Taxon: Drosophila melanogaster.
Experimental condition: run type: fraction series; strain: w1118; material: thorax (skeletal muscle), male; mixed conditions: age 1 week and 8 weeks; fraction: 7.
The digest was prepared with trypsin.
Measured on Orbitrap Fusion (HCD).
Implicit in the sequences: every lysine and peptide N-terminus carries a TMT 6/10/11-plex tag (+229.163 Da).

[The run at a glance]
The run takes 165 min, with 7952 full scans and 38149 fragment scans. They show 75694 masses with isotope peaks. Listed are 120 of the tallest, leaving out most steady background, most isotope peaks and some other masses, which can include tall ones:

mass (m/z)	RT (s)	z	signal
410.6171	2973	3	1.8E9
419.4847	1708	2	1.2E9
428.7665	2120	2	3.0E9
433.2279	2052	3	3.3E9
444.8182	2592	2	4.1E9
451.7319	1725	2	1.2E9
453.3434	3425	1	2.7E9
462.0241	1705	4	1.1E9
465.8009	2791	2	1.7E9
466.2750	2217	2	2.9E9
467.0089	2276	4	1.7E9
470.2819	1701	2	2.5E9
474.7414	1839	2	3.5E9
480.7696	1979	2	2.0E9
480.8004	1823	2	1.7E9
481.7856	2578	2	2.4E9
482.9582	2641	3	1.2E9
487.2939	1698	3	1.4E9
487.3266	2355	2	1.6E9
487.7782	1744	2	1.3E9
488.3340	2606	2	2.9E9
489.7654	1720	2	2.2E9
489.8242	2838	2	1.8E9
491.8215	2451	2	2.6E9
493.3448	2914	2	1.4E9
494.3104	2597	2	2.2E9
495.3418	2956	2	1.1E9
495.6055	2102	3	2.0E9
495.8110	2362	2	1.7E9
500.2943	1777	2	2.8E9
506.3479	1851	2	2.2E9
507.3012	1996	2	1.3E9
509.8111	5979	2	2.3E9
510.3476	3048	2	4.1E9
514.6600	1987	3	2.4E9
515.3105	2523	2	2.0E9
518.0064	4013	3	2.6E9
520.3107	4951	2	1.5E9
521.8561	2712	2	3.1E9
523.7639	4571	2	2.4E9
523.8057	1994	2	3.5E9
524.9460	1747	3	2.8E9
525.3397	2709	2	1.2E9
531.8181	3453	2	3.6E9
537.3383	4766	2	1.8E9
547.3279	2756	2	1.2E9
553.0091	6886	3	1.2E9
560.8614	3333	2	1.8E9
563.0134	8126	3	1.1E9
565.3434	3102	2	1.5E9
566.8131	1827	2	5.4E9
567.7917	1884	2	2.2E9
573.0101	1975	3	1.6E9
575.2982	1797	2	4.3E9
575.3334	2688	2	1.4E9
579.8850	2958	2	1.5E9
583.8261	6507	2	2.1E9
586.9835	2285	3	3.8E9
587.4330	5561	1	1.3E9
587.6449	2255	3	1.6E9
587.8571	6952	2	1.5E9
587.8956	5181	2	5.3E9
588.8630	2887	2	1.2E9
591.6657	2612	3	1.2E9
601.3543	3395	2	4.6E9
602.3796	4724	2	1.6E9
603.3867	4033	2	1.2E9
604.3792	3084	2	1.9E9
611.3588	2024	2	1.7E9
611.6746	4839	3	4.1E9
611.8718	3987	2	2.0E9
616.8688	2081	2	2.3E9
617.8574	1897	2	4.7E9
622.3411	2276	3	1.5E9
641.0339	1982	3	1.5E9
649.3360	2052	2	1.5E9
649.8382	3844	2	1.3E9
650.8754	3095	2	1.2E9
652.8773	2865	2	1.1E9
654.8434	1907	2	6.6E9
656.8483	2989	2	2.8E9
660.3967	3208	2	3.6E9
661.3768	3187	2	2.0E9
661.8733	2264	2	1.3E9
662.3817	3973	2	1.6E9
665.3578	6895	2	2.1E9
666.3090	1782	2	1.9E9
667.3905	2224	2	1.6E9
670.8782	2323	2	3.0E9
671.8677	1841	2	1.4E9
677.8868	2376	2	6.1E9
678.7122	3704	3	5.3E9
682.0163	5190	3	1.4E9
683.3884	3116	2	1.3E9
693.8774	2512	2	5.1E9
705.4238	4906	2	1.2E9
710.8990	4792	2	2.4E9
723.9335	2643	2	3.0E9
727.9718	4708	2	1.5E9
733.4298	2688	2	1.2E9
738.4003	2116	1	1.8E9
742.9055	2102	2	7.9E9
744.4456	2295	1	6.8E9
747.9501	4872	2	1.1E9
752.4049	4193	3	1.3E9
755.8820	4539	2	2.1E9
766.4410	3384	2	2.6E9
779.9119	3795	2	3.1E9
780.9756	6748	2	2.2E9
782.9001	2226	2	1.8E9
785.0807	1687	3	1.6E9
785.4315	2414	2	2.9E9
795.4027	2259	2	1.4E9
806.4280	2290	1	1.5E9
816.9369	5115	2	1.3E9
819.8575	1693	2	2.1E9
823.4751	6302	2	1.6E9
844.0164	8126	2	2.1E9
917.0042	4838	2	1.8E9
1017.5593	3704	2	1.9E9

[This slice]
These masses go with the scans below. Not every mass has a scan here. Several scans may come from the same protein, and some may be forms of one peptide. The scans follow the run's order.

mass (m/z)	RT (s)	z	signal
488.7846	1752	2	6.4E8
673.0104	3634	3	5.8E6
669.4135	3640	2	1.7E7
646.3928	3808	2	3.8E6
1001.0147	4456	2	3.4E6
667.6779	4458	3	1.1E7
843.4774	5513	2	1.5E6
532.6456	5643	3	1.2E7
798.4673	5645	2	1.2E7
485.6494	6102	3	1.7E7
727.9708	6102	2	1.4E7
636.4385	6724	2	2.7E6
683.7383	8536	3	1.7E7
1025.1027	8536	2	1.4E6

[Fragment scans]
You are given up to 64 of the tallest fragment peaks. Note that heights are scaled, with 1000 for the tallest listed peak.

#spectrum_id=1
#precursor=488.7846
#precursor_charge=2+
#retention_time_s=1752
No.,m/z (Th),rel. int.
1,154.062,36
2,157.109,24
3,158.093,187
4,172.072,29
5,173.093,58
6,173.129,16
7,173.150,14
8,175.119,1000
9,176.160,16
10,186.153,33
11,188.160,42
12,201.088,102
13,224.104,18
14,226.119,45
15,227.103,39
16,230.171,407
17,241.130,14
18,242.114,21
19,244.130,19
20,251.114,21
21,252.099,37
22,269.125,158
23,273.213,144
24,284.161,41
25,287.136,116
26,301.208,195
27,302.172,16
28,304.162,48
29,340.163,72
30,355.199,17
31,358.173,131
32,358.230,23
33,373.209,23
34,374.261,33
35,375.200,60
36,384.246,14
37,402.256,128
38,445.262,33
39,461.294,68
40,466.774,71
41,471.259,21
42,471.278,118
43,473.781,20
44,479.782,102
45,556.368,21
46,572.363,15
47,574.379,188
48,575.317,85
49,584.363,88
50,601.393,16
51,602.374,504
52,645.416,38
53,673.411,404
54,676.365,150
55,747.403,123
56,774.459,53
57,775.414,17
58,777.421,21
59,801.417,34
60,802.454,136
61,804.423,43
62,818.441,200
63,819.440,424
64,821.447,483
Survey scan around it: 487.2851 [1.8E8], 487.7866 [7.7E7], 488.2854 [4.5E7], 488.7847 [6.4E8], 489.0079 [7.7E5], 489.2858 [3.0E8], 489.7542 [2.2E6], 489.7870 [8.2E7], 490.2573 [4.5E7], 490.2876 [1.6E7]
Assigned peaks: 157.109 is y1-H2O | 158.093 is y1-NH3 | 173.093 is internal AE-CO | 175.119 is y1 | 201.088 is internal AE | 230.171 is cleaved tag | 273.213 is a1 | 284.161 is internal TSI-H2O | 287.136 is y2-NH3 | 301.208 is b1 | 302.172 is internal TSI | 304.162 is y2 | 358.173 is y3-NH3 | 373.209 is internal TSIA | 374.261 is a2 | 375.200 is y3 | 384.246 is b2-H2O | 402.256 is b2 | 461.294 is a3 | 471.259 is y4-NH3 | 471.278 is b3-H2O | 479.782 is parent-H2O^2 | 574.379 is a4 | 575.317 is y5 | 584.363 is b4-H2O | 602.374 is b4 | 645.416 is a5 | 673.411 is b5 | 676.365 is y6 | 774.459 is a6 | 802.454 is b6
Leading candidate: ATSIAER
Reliability: possible
Not ruled out: none found
Source protein: Putative hydroxypyruvate isomerase (Gip, P36951), if the peptide is right

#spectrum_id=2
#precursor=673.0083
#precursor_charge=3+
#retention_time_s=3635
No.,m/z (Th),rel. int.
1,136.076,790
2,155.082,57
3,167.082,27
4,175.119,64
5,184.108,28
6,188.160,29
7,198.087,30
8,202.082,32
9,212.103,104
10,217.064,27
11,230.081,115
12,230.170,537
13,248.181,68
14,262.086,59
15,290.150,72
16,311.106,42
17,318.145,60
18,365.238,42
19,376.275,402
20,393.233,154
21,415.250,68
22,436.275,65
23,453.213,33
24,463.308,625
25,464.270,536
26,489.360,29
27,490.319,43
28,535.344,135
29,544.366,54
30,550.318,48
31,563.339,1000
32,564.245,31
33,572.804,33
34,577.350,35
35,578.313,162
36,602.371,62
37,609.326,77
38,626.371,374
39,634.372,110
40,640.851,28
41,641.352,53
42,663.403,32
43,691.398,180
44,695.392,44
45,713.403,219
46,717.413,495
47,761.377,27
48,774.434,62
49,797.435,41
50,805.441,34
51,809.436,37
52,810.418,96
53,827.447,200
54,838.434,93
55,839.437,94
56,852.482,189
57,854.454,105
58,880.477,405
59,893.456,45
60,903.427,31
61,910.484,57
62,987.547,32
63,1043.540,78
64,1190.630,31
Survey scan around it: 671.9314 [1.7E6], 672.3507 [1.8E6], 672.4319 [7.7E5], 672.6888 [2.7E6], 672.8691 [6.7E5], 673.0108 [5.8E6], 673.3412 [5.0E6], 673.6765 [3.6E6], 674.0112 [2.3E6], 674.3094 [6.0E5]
Assigned peaks: 136.076 is immonium Y | 155.082 is internal PG | 202.082 is internal NS | 230.170 is cleaved tag | 262.086 is internal M(ox)N | 311.106 is internal YM(ox) | 318.145 is internal PGY | 365.238 is a1 | 376.275 is y1 | 393.233 is b1 | 436.275 is a2 | 463.308 is y2 | 464.270 is b2 | 535.344 is a3 | 563.339 is b3 | 626.371 is y3 | 695.392 is y4-H2O | 713.403 is y4 | 717.413 is b5 | 809.436 is y5-H2O | 810.418 is y5-NH3 | 827.447 is y5 | 852.482 is a6 | 880.477 is b6 | 910.484 is y6-CH4SO | 1043.540 is b7
Leading candidate: YAVPGYYM(ox)NSYSK
Reliability: confident
Not ruled out: none found
Source protein: Putative hydroxypyruvate isomerase (Gip, P36951)

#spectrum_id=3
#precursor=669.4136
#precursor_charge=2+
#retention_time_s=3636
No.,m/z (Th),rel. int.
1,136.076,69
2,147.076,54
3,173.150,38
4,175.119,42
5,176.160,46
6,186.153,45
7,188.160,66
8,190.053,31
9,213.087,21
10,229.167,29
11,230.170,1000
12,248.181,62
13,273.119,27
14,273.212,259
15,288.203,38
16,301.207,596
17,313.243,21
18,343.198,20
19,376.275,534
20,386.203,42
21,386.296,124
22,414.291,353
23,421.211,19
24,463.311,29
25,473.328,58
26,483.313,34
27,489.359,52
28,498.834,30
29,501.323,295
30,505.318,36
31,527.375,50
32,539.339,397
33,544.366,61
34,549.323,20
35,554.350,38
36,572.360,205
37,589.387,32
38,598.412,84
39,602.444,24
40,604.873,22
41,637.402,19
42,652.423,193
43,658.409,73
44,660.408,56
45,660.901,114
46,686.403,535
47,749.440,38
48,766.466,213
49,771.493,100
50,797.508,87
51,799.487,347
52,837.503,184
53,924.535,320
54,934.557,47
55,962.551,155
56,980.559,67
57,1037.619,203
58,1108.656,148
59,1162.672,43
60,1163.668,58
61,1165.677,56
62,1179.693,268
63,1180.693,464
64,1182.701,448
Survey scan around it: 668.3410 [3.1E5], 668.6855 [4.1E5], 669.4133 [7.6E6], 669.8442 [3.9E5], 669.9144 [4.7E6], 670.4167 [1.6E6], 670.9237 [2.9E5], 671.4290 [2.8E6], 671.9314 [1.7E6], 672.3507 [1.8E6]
Assigned peaks: 136.076 is immonium Y | 230.170 is cleaved tag | 273.119 is internal SAN | 273.212 is a1 | 301.207 is b1 | 376.275 is y1 | 386.203 is internal LSAN | 386.296 is a2 | 414.291 is b2 | 473.328 is a3 | 483.313 is b3-H2O | 501.323 is b3 | 539.339 is y2 | 544.366 is a4 | 554.350 is b4-H2O | 572.360 is b4 | 652.423 is y3 | 658.409 is a5 | 660.408 is parent-H2O^2 | 660.901 is parent-NH3^2 | 686.403 is b5 | 749.440 is y4-NH3 | 766.466 is y4 | 771.493 is a6 | 799.487 is b6 | 837.503 is y5 | 924.535 is y6 | 934.557 is a7 | 962.551 is b7 | 1037.619 is y7
Leading candidate: ALSANLYK
Reliability: confident
Not ruled out: none found
Source protein: Aluminum tubes, isoform G (alt, Q960Y8)

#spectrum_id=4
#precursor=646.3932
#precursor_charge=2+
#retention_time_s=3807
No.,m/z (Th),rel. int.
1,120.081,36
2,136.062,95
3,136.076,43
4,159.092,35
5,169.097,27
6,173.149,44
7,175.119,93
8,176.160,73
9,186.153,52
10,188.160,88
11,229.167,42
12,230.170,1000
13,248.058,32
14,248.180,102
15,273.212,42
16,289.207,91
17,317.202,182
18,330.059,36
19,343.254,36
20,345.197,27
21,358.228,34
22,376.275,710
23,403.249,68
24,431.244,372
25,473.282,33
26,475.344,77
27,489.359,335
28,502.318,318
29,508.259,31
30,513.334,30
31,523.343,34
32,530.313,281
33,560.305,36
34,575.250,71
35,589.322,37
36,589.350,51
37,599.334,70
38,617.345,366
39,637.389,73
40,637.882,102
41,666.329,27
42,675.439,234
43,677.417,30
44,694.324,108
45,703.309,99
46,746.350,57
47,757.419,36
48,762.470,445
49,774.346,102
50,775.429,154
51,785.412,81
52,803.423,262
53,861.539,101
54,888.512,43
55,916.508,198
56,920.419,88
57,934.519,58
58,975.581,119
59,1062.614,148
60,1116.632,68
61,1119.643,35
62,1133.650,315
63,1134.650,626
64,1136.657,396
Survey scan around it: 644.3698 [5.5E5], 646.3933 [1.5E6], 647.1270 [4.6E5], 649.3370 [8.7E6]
Assigned peaks: 159.092 is immonium W | 230.170 is cleaved tag | 289.207 is a1 | 317.202 is b1 | 376.275 is y1 | 403.249 is a2 | 431.244 is b2 | 489.359 is y2 | 502.318 is a3 | 530.313 is b3 | 589.350 is a4 | 599.334 is b4-H2O | 617.345 is b4 | 637.389 is parent-H2O^2 | 637.882 is parent-NH3^2 | 675.439 is y3 | 762.470 is y4 | 775.429 is a5 | 785.412 is b5-H2O | 803.423 is b5 | 861.539 is y5 | 888.512 is a6 | 916.508 is b6 | 975.581 is y6
Leading candidate: SNVSWLK
Reliability: confident
Not ruled out: none found
Source protein: Moesin/ezrin/radixin homolog 2 (Mer, Q24564)

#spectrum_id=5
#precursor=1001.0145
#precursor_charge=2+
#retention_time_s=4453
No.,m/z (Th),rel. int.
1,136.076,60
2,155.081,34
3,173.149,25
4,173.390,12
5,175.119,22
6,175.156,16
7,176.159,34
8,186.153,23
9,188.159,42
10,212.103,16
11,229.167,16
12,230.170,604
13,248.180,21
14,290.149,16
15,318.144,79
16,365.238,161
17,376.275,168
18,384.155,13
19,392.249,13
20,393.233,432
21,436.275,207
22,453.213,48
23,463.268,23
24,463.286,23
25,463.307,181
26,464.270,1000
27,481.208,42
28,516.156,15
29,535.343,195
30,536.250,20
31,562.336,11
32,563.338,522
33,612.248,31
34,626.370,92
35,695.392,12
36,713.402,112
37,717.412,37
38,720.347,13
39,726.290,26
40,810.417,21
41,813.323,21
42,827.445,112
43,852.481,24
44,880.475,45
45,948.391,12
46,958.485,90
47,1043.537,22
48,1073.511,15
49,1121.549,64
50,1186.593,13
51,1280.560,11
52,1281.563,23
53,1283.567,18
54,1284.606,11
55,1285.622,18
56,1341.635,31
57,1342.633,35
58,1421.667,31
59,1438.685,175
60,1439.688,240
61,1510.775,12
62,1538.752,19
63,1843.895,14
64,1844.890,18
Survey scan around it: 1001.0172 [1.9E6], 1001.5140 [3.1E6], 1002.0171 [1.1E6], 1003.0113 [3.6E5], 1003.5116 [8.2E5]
Compared with scan 2, the neutral mass is about 15.99 Da lighter. Recurring here: scan 2's b5, b6, b7, y1, y2, y3, y4 and y5.
Assigned peaks: 136.076 is immonium Y | 155.081 is internal PG | 230.170 is cleaved tag | 318.144 is internal PGY | 365.238 is a1 | 376.275 is y1 | 384.155 is internal GYY | 393.233 is b1 | 436.275 is a2 | 463.307 is y2 | 464.270 is b2 | 481.208 is internal PGYY | 535.343 is a3 | 563.338 is b3 | 612.248 is internal PGYYM | 626.370 is y3 | 695.392 is y4-H2O | 713.402 is y4 | 717.412 is b5 | 726.290 is internal PGYYMN | 810.417 is y5-NH3 | 827.445 is y5 | 852.481 is a6 | 880.475 is b6 | 958.485 is y6 | 1043.537 is b7 | 1121.549 is y7 | 1284.606 is y8 | 1341.635 is y9 | 1342.633 is y9+i | 1421.667 is y10-NH3 | 1438.685 is y10 | 1439.688 is y10+i
Leading candidate: YAVPGYYMNSYSK
Reliability: confident
Not ruled out: none found
Source protein: Putative hydroxypyruvate isomerase (Gip, P36951)

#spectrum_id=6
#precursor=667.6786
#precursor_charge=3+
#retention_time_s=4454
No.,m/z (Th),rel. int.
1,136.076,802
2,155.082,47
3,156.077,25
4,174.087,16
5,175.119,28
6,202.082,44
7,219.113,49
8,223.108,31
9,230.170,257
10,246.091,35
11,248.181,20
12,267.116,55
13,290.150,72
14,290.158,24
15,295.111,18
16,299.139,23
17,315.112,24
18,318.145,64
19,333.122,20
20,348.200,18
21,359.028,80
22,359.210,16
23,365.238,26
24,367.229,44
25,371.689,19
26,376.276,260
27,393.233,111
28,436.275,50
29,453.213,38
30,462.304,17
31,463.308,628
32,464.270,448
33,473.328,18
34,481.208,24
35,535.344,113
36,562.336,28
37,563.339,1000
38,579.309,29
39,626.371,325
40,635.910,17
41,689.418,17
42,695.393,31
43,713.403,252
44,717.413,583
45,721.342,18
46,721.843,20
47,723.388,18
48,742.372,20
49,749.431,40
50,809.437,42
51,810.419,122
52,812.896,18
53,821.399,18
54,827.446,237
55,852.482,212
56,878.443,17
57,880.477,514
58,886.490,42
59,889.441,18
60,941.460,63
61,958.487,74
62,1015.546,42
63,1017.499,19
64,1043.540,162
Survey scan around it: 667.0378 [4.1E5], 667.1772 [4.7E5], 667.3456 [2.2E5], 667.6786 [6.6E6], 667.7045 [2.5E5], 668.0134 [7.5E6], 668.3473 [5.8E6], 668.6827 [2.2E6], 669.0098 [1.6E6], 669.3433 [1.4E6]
Same neutral mass as scan 5, in a different charge state and at about the same time. Recurring here: scan 5's b6, b7, y1, y2, y3, y4, y5 and y6.
Assigned peaks: 136.076 is immonium Y | 155.082 is internal PG | 174.087 is internal NS-CO | 202.082 is internal NS | 230.170 is cleaved tag | 246.091 is internal MN | 267.116 is internal YM-CO | 295.111 is internal YM | 315.112 is internal MNS-H2O | 318.145 is internal PGY | 333.122 is internal MNS | 348.200 is y4-H2O^2 | 365.238 is a1 | 376.276 is y1 | 393.233 is b1 | 436.275 is a2 | 463.308 is y2 | 464.270 is b2 | 481.208 is internal PGYY | 535.344 is a3 | 563.339 is b3 | 626.371 is y3 | 689.418 is a5 | 695.393 is y4-H2O | 713.403 is y4 | 717.413 is b5 | 809.437 is y5-H2O | 810.419 is y5-NH3 | 827.446 is y5 | 852.482 is a6 | 880.477 is b6 | 941.460 is y6-NH3 | 958.487 is y6 | 1015.546 is a7 | 1043.540 is b7
Leading candidate: YAVPGYYMNSYSK
Reliability: confident
Not ruled out: none found
Source protein: Putative hydroxypyruvate isomerase (Gip, P36951)

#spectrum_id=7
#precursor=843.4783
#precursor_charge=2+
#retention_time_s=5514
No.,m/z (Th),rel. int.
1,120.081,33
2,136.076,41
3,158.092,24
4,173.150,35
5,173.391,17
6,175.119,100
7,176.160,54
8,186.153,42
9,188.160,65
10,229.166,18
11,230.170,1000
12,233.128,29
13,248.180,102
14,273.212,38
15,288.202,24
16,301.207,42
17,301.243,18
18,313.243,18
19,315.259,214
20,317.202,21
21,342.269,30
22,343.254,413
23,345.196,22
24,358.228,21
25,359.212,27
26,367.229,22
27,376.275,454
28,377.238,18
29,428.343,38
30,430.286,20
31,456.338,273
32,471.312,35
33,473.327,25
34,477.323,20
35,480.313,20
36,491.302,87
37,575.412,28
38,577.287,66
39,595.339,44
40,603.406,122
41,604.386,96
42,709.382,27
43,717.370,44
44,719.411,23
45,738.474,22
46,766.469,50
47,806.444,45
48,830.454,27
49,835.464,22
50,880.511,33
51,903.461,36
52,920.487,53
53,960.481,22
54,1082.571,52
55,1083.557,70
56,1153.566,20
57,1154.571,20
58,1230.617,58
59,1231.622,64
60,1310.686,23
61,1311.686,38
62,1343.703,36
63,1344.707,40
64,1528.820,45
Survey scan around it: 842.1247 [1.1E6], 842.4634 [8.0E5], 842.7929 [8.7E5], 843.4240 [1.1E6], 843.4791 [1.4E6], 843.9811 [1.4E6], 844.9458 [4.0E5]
Assigned peaks: 120.081 is immonium F | 136.076 is immonium Y | 230.170 is cleaved tag | 315.259 is a1 | 343.254 is b1 | 376.275 is y1 | 428.343 is a2 | 456.338 is b2 | 491.302 is y2 | 575.412 is a3 | 603.406 is b3 | 604.386 is y3 | 719.411 is y4 | 738.474 is a4 | 766.469 is b4 | 806.444 is y5 | 880.511 is b5 | 903.461 is y6-NH3 | 920.487 is y6 | 1082.571 is b7 | 1083.557 is y7 | 1230.617 is y8 | 1231.622 is y8+i | 1310.686 is b9 | 1343.703 is y9 | 1344.707 is y9+i
Leading candidate: IIFYNSDIDK
Reliability: confident
Not ruled out: none found
Source protein: Rho-associated protein kinase (Rok, Q9U779)

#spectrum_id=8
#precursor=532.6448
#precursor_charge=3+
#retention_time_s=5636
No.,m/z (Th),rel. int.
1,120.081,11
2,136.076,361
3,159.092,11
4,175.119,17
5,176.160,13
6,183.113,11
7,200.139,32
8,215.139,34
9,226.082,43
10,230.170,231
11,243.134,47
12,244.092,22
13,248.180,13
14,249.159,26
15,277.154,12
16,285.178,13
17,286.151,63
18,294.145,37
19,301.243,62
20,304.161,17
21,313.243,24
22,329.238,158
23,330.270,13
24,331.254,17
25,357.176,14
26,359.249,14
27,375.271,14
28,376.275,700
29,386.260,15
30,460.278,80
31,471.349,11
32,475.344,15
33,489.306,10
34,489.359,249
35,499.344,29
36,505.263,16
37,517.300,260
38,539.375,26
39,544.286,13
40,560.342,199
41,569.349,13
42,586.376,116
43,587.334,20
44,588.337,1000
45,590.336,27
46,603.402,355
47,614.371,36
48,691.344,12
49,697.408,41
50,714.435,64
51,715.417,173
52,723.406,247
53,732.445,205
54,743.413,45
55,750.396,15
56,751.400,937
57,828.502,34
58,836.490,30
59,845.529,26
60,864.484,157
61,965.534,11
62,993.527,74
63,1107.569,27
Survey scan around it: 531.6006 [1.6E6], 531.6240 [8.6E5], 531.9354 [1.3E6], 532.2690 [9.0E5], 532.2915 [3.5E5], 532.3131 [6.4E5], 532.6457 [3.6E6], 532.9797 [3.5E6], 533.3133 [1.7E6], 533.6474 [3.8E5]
Assigned peaks: 136.076 is immonium Y | 215.139 is internal LE-CO | 226.082 is internal EN-H2O | 230.170 is cleaved tag | 243.134 is internal LE | 244.092 is internal EN | 249.159 is internal YL-CO | 277.154 is internal YL | 301.243 is a1 | 329.238 is b1 | 357.176 is internal LEN | 359.249 is y1-NH3 | 376.275 is y1 | 460.278 is b2 | 471.349 is y2-H2O | 489.306 is a3 | 489.359 is y2 | 517.300 is b3 | 560.342 is a4 | 586.376 is y3-NH3 | 588.337 is b4 | 603.402 is y3 | 714.435 is y4-H2O | 715.417 is y4-NH3 | 723.406 is a5 | 732.445 is y4 | 751.400 is b5 | 828.502 is y5-NH3 | 836.490 is a6 | 845.529 is y5 | 864.484 is b6 | 965.534 is a7 | 993.527 is b7 | 1107.569 is b8
Leading candidate: VMGAYLENLK
Reliability: confident
Not ruled out: none found
Source protein: Enoyl-CoA delta isomerase 1, mitochondrial (Dmel\CG4594, Q9VL67)

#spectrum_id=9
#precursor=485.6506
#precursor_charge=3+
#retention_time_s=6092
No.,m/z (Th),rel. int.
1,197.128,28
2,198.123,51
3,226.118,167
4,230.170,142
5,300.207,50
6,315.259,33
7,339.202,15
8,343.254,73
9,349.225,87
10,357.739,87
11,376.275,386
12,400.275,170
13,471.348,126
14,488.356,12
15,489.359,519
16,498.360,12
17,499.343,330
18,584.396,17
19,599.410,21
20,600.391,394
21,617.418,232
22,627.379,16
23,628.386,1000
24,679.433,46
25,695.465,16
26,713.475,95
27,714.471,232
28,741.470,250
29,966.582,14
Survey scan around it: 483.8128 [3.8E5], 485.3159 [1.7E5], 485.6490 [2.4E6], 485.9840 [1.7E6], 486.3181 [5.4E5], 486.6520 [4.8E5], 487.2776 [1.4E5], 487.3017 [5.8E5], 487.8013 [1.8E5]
Assigned peaks: 198.123 is internal PQ-CO | 226.118 is internal PQ | 230.170 is cleaved tag | 315.259 is a1 | 339.202 is internal LPQ | 343.254 is b1 | 349.225 is y4-NH3^2 | 357.739 is y4^2 | 376.275 is y1 | 400.275 is b2 | 471.348 is a3 | 489.359 is y2 | 499.343 is b3 | 599.410 is y3-H2O | 600.391 is y3-NH3 | 617.418 is y3 | 628.386 is b4 | 713.475 is a5 | 714.471 is y4 | 741.470 is b5 | 966.582 is b7
Leading candidate: LGVELPQLK
Reliability: confident
Not ruled out: none found
Source protein: GH15921p (cg16820, Q9VK11)

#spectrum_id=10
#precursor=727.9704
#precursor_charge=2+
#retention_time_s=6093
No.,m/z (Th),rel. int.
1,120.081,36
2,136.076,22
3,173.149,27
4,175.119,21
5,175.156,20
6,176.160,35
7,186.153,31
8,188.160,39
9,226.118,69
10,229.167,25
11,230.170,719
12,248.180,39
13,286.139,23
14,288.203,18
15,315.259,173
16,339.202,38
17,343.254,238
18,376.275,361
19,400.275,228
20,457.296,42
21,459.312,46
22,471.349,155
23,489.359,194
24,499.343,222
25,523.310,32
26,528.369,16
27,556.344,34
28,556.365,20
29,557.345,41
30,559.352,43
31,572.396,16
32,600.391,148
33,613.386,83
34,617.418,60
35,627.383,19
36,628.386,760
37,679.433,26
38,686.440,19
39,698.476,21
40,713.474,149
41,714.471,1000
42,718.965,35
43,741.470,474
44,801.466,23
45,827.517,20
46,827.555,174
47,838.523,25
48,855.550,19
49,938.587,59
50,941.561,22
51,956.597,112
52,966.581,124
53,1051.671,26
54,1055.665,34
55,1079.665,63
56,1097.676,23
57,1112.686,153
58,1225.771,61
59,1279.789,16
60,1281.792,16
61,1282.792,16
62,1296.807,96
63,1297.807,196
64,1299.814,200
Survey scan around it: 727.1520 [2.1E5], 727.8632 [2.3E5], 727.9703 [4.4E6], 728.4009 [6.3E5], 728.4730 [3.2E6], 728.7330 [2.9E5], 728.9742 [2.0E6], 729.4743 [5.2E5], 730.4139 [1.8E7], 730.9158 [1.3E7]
Same neutral mass as scan 9, at another charge and at about the same time. Shared peaks include scan 9's b3, b4, b5, b7, y1, y2, y3 and y4.
Assigned peaks: 226.118 is internal PQ | 230.170 is cleaved tag | 286.139 is internal GVE | 315.259 is a1 | 339.202 is internal LPQ | 343.254 is b1 | 376.275 is y1 | 400.275 is b2 | 471.349 is a3 | 489.359 is y2 | 499.343 is b3 | 600.391 is y3-NH3 | 617.418 is y3 | 628.386 is b4 | 713.474 is a5 | 714.471 is y4 | 718.965 is parent-H2O^2 | 741.470 is b5 | 827.555 is y5 | 838.523 is b6 | 938.587 is y6-H2O | 956.597 is y6 | 966.581 is b7 | 1051.671 is a8 | 1055.665 is y7 | 1079.665 is b8 | 1112.686 is y8
Leading candidate: LGVELPQLK
Reliability: confident
Not ruled out: none found
Source protein: GH15921p (cg16820, Q9VK11)

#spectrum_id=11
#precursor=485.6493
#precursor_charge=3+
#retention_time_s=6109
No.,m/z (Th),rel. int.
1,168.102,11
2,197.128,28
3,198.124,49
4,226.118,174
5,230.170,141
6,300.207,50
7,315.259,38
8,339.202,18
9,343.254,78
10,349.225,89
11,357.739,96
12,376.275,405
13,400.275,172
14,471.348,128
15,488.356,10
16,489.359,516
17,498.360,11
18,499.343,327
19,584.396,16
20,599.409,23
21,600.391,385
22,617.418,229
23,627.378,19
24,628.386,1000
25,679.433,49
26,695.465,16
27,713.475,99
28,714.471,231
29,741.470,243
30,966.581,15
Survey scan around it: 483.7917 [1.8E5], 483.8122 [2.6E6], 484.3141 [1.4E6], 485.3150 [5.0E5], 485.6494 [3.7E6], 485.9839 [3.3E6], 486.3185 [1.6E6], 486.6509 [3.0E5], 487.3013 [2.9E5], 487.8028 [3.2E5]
The same neutral mass as scan 10, at another charge and at about the same time. The peaks in common include scan 10's b3, b4, b5, b7, y1, y2, y3 and y4.
Assigned peaks: 198.124 is internal PQ-CO | 226.118 is internal PQ | 230.170 is cleaved tag | 315.259 is a1 | 339.202 is internal LPQ | 343.254 is b1 | 349.225 is y4-NH3^2 | 357.739 is y4^2 | 376.275 is y1 | 400.275 is b2 | 471.348 is a3 | 489.359 is y2 | 499.343 is b3 | 599.409 is y3-H2O | 600.391 is y3-NH3 | 617.418 is y3 | 628.386 is b4 | 713.475 is a5 | 714.471 is y4 | 741.470 is b5 | 966.581 is b7
Leading candidate: LGVELPQLK
Reliability: confident
Not ruled out: none found
Source protein: GH15921p (cg16820, Q9VK11)

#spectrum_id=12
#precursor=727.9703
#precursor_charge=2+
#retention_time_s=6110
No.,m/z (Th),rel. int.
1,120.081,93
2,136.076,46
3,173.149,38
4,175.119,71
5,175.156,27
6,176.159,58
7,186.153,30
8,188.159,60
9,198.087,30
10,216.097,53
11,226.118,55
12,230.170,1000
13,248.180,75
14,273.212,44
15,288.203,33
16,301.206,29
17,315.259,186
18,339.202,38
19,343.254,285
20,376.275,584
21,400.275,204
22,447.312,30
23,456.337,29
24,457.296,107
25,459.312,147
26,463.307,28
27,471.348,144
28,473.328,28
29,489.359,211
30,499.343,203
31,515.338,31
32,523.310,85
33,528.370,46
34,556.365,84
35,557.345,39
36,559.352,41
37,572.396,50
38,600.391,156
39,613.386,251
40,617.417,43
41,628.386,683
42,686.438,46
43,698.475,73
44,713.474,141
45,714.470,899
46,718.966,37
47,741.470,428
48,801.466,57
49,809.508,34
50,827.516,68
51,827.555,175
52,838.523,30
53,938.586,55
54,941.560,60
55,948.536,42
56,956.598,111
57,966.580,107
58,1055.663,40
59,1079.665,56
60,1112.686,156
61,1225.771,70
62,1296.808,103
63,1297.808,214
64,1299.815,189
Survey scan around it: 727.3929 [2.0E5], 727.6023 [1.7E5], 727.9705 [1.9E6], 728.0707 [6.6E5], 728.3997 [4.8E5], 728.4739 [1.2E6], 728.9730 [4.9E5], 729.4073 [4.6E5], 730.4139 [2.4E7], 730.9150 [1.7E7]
Same neutral mass as scan 11, in a different charge state and at about the same time. The peaks in common include that scan's b3, b4, b5, b7, y1, y2, y3 and y4.
Assigned peaks: 226.118 is internal PQ | 230.170 is cleaved tag | 315.259 is a1 | 339.202 is internal LPQ | 343.254 is b1 | 376.275 is y1 | 400.275 is b2 | 471.348 is a3 | 489.359 is y2 | 499.343 is b3 | 600.391 is y3-NH3 | 617.417 is y3 | 628.386 is b4 | 713.474 is a5 | 714.470 is y4 | 718.966 is parent-H2O^2 | 741.470 is b5 | 827.555 is y5 | 838.523 is b6 | 938.586 is y6-H2O | 956.598 is y6 | 966.580 is b7 | 1055.663 is y7 | 1079.665 is b8 | 1112.686 is y8
Leading candidate: LGVELPQLK
Reliability: confident
Not ruled out: none found
Source protein: GH15921p (cg16820, Q9VK11)

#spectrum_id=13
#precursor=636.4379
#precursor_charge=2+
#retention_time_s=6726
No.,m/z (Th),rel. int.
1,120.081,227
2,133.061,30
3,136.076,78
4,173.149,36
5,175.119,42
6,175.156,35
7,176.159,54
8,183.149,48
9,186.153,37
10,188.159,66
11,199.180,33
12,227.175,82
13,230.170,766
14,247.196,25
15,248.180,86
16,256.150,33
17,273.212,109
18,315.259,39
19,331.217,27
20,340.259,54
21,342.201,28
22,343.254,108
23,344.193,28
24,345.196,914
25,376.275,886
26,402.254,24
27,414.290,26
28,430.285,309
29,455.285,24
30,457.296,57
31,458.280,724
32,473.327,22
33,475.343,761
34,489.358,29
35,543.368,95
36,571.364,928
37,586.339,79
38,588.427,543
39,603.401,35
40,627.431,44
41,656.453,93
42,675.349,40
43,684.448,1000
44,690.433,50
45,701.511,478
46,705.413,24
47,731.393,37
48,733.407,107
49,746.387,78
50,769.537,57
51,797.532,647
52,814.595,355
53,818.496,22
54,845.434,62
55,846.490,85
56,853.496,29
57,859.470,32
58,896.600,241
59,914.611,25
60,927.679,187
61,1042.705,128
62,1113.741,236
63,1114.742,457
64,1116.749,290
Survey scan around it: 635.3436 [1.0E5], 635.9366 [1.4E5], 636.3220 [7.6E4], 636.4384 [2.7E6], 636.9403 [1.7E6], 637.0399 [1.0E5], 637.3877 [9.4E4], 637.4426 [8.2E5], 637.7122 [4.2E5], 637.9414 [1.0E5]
Assigned peaks: 199.180 is internal IL-CO | 227.175 is internal IL | 230.170 is cleaved tag | 340.259 is internal ILL | 345.196 is b1 | 376.275 is y1 | 430.285 is a2 | 458.280 is b2 | 475.343 is y2 | 543.368 is a3 | 571.364 is b3 | 588.427 is y3 | 627.431 is parent-H2O^2 | 656.453 is a4 | 684.448 is b4 | 701.511 is y4 | 769.537 is a5 | 797.532 is b5 | 814.595 is y5 | 896.600 is b6 | 927.679 is y6
Leading candidate: DILLIVK
Reliability: confident
Not ruled out: none found
Source protein: Sticks and stones, isoform B (sns, Q0E9F2)

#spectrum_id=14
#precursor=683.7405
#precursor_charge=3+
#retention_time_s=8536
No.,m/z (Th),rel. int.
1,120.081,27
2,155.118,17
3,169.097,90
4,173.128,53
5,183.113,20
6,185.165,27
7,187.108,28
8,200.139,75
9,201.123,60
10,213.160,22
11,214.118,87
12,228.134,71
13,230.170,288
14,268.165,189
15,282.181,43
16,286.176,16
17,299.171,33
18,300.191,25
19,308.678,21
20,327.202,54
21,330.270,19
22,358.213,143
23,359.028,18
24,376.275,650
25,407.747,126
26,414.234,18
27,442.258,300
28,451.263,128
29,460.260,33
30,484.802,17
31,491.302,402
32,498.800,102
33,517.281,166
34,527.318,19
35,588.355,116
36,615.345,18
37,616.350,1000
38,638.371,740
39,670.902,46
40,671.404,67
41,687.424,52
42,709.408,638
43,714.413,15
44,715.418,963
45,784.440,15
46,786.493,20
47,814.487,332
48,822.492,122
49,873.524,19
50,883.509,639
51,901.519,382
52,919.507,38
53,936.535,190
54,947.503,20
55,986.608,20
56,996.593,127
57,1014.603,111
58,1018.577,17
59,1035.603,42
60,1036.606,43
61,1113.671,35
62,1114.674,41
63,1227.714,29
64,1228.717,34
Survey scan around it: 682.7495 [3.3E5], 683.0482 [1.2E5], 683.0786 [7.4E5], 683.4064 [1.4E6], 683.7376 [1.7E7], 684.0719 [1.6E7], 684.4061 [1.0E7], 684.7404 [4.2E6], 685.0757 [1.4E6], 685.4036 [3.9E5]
Assigned peaks: 120.081 is immonium F | 169.097 is internal VS-H2O | 173.128 is internal SL-CO | 183.113 is internal SL-H2O | 185.165 is internal LV-CO | 187.108 is internal VS | 200.139 is internal NL-CO | 201.123 is internal SL | 213.160 is internal LV | 214.118 is internal VN | 228.134 is internal NL | 230.170 is cleaved tag | 268.165 is internal VVS-H2O | 282.181 is internal VSL-H2O | 286.176 is internal VVS | 299.171 is internal NLA | 300.191 is internal VSL | 327.202 is internal LVN | 376.275 is y1 | 414.234 is internal SLVN | 460.260 is b2 | 491.302 is y2 | 517.281 is b3 | 588.355 is a4 | 616.350 is b4 | 638.371 is y3 | 687.424 is a5 | 709.408 is y4 | 715.418 is b5 | 786.493 is a6 | 814.487 is b6 | 822.492 is y5 | 873.524 is a7 | 883.509 is b7-H2O | 901.519 is b7 | 919.507 is y6-NH3 | 936.535 is y6 | 986.608 is a8 | 996.593 is b8-H2O | 1014.603 is b8 | 1018.577 is y7-NH3 | 1035.603 is y7 | 1036.606 is y7+i | 1113.671 is b9 | 1114.674 is b9+i | 1227.714 is b10 | 1228.717 is b10+i
Leading candidate: ETGVVVSLVNLAFDK
Reliability: confident
Not ruled out: none found
Source protein: Putative hydroxypyruvate isomerase (Gip, P36951)

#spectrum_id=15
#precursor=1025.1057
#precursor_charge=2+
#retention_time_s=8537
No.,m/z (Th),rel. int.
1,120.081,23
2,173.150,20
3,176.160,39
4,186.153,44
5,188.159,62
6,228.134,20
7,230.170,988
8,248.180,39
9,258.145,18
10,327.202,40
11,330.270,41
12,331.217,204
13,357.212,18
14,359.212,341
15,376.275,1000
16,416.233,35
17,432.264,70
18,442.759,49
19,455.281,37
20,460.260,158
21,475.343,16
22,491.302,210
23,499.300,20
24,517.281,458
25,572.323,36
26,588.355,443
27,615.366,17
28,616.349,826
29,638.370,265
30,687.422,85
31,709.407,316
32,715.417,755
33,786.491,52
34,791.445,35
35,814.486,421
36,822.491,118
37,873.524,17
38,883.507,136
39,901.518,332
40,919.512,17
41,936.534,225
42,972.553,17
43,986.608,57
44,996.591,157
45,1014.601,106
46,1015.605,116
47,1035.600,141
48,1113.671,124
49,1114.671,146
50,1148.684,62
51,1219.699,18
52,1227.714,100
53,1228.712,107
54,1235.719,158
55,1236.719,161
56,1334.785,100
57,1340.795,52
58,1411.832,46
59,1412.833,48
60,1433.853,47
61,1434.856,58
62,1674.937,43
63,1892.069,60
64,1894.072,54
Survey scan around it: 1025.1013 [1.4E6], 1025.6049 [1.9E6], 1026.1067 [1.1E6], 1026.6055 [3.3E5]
Same neutral mass as scan 14, at another charge and at about the same time. Recurring here: scan 14's b10, y1, y2, y3, y4, y5, y6 and y7.
Assigned peaks: 120.081 is immonium F | 228.134 is internal NL | 230.170 is cleaved tag | 258.145 is internal TGV | 327.202 is internal LVN | 331.217 is a1 | 357.212 is internal TGVV | 359.212 is b1 | 376.275 is y1 | 432.264 is a2 | 460.260 is b2 | 491.302 is y2 | 517.281 is b3 | 588.355 is a4 | 616.349 is b4 | 638.370 is y3 | 687.422 is a5 | 709.407 is y4 | 715.417 is b5 | 786.491 is a6 | 814.486 is b6 | 822.491 is y5 | 873.524 is a7 | 883.507 is b7-H2O | 901.518 is b7 | 919.512 is y6-NH3 | 936.534 is y6 | 986.608 is a8 | 996.591 is b8-H2O | 1014.601 is b8 | 1015.605 is b8+i | 1035.600 is y7 | 1113.671 is b9 | 1114.671 is b9+i | 1148.684 is y8 | 1227.714 is b10 | 1228.712 is b10+i | 1235.719 is y9 | 1236.719 is y9+i | 1334.785 is y10 | 1340.795 is b11 | 1411.832 is b12 | 1412.833 is b12+i | 1433.853 is y11 | 1434.856 is y11+i
Leading candidate: ETGVVVSLVNLAFDK
Reliability: confident
Not ruled out: none found
Source protein: Putative hydroxypyruvate isomerase (Gip, P36951)

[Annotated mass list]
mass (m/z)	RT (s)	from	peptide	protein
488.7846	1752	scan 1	ATSIAER (uncertain)	Gip, if the peptide is right
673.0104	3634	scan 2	YAVPGYYM(ox)NSYSK	Gip
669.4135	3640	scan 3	ALSANLYK	alt
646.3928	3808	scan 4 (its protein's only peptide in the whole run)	SNVSWLK	Mer (rests on one peptide)
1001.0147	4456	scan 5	YAVPGYYMNSYSK	Gip
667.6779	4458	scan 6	YAVPGYYMNSYSK	Gip
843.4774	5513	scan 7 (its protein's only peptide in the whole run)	IIFYNSDIDK	Rok (rests on one peptide)
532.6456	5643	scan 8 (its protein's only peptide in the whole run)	VMGAYLENLK	Enoyl-CoA delta isomerase 1, mitochondrial (Q9VL67) (rests on one peptide)
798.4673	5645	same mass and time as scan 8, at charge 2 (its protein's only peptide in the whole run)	VMGAYLENLK	Enoyl-CoA delta isomerase 1, mitochondrial (Q9VL67) (rests on one peptide)
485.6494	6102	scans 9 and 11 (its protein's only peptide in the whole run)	LGVELPQLK	GH15921p (Q9VK11) (rests on one peptide)
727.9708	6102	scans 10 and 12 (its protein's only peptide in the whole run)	LGVELPQLK	GH15921p (Q9VK11) (rests on one peptide)
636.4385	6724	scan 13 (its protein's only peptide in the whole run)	DILLIVK	sns (rests on one peptide)
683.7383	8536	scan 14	ETGVVVSLVNLAFDK	Gip
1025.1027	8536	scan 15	ETGVVVSLVNLAFDK	Gip

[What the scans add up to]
- Scans 2, 5, 6, 14 and 15: 2 peptides of Putative hydroxypyruvate isomerase (Gip, P36951). These scans cover residues 53-67 and 150-162 of its 264 residues. Scan 1 may belong here too.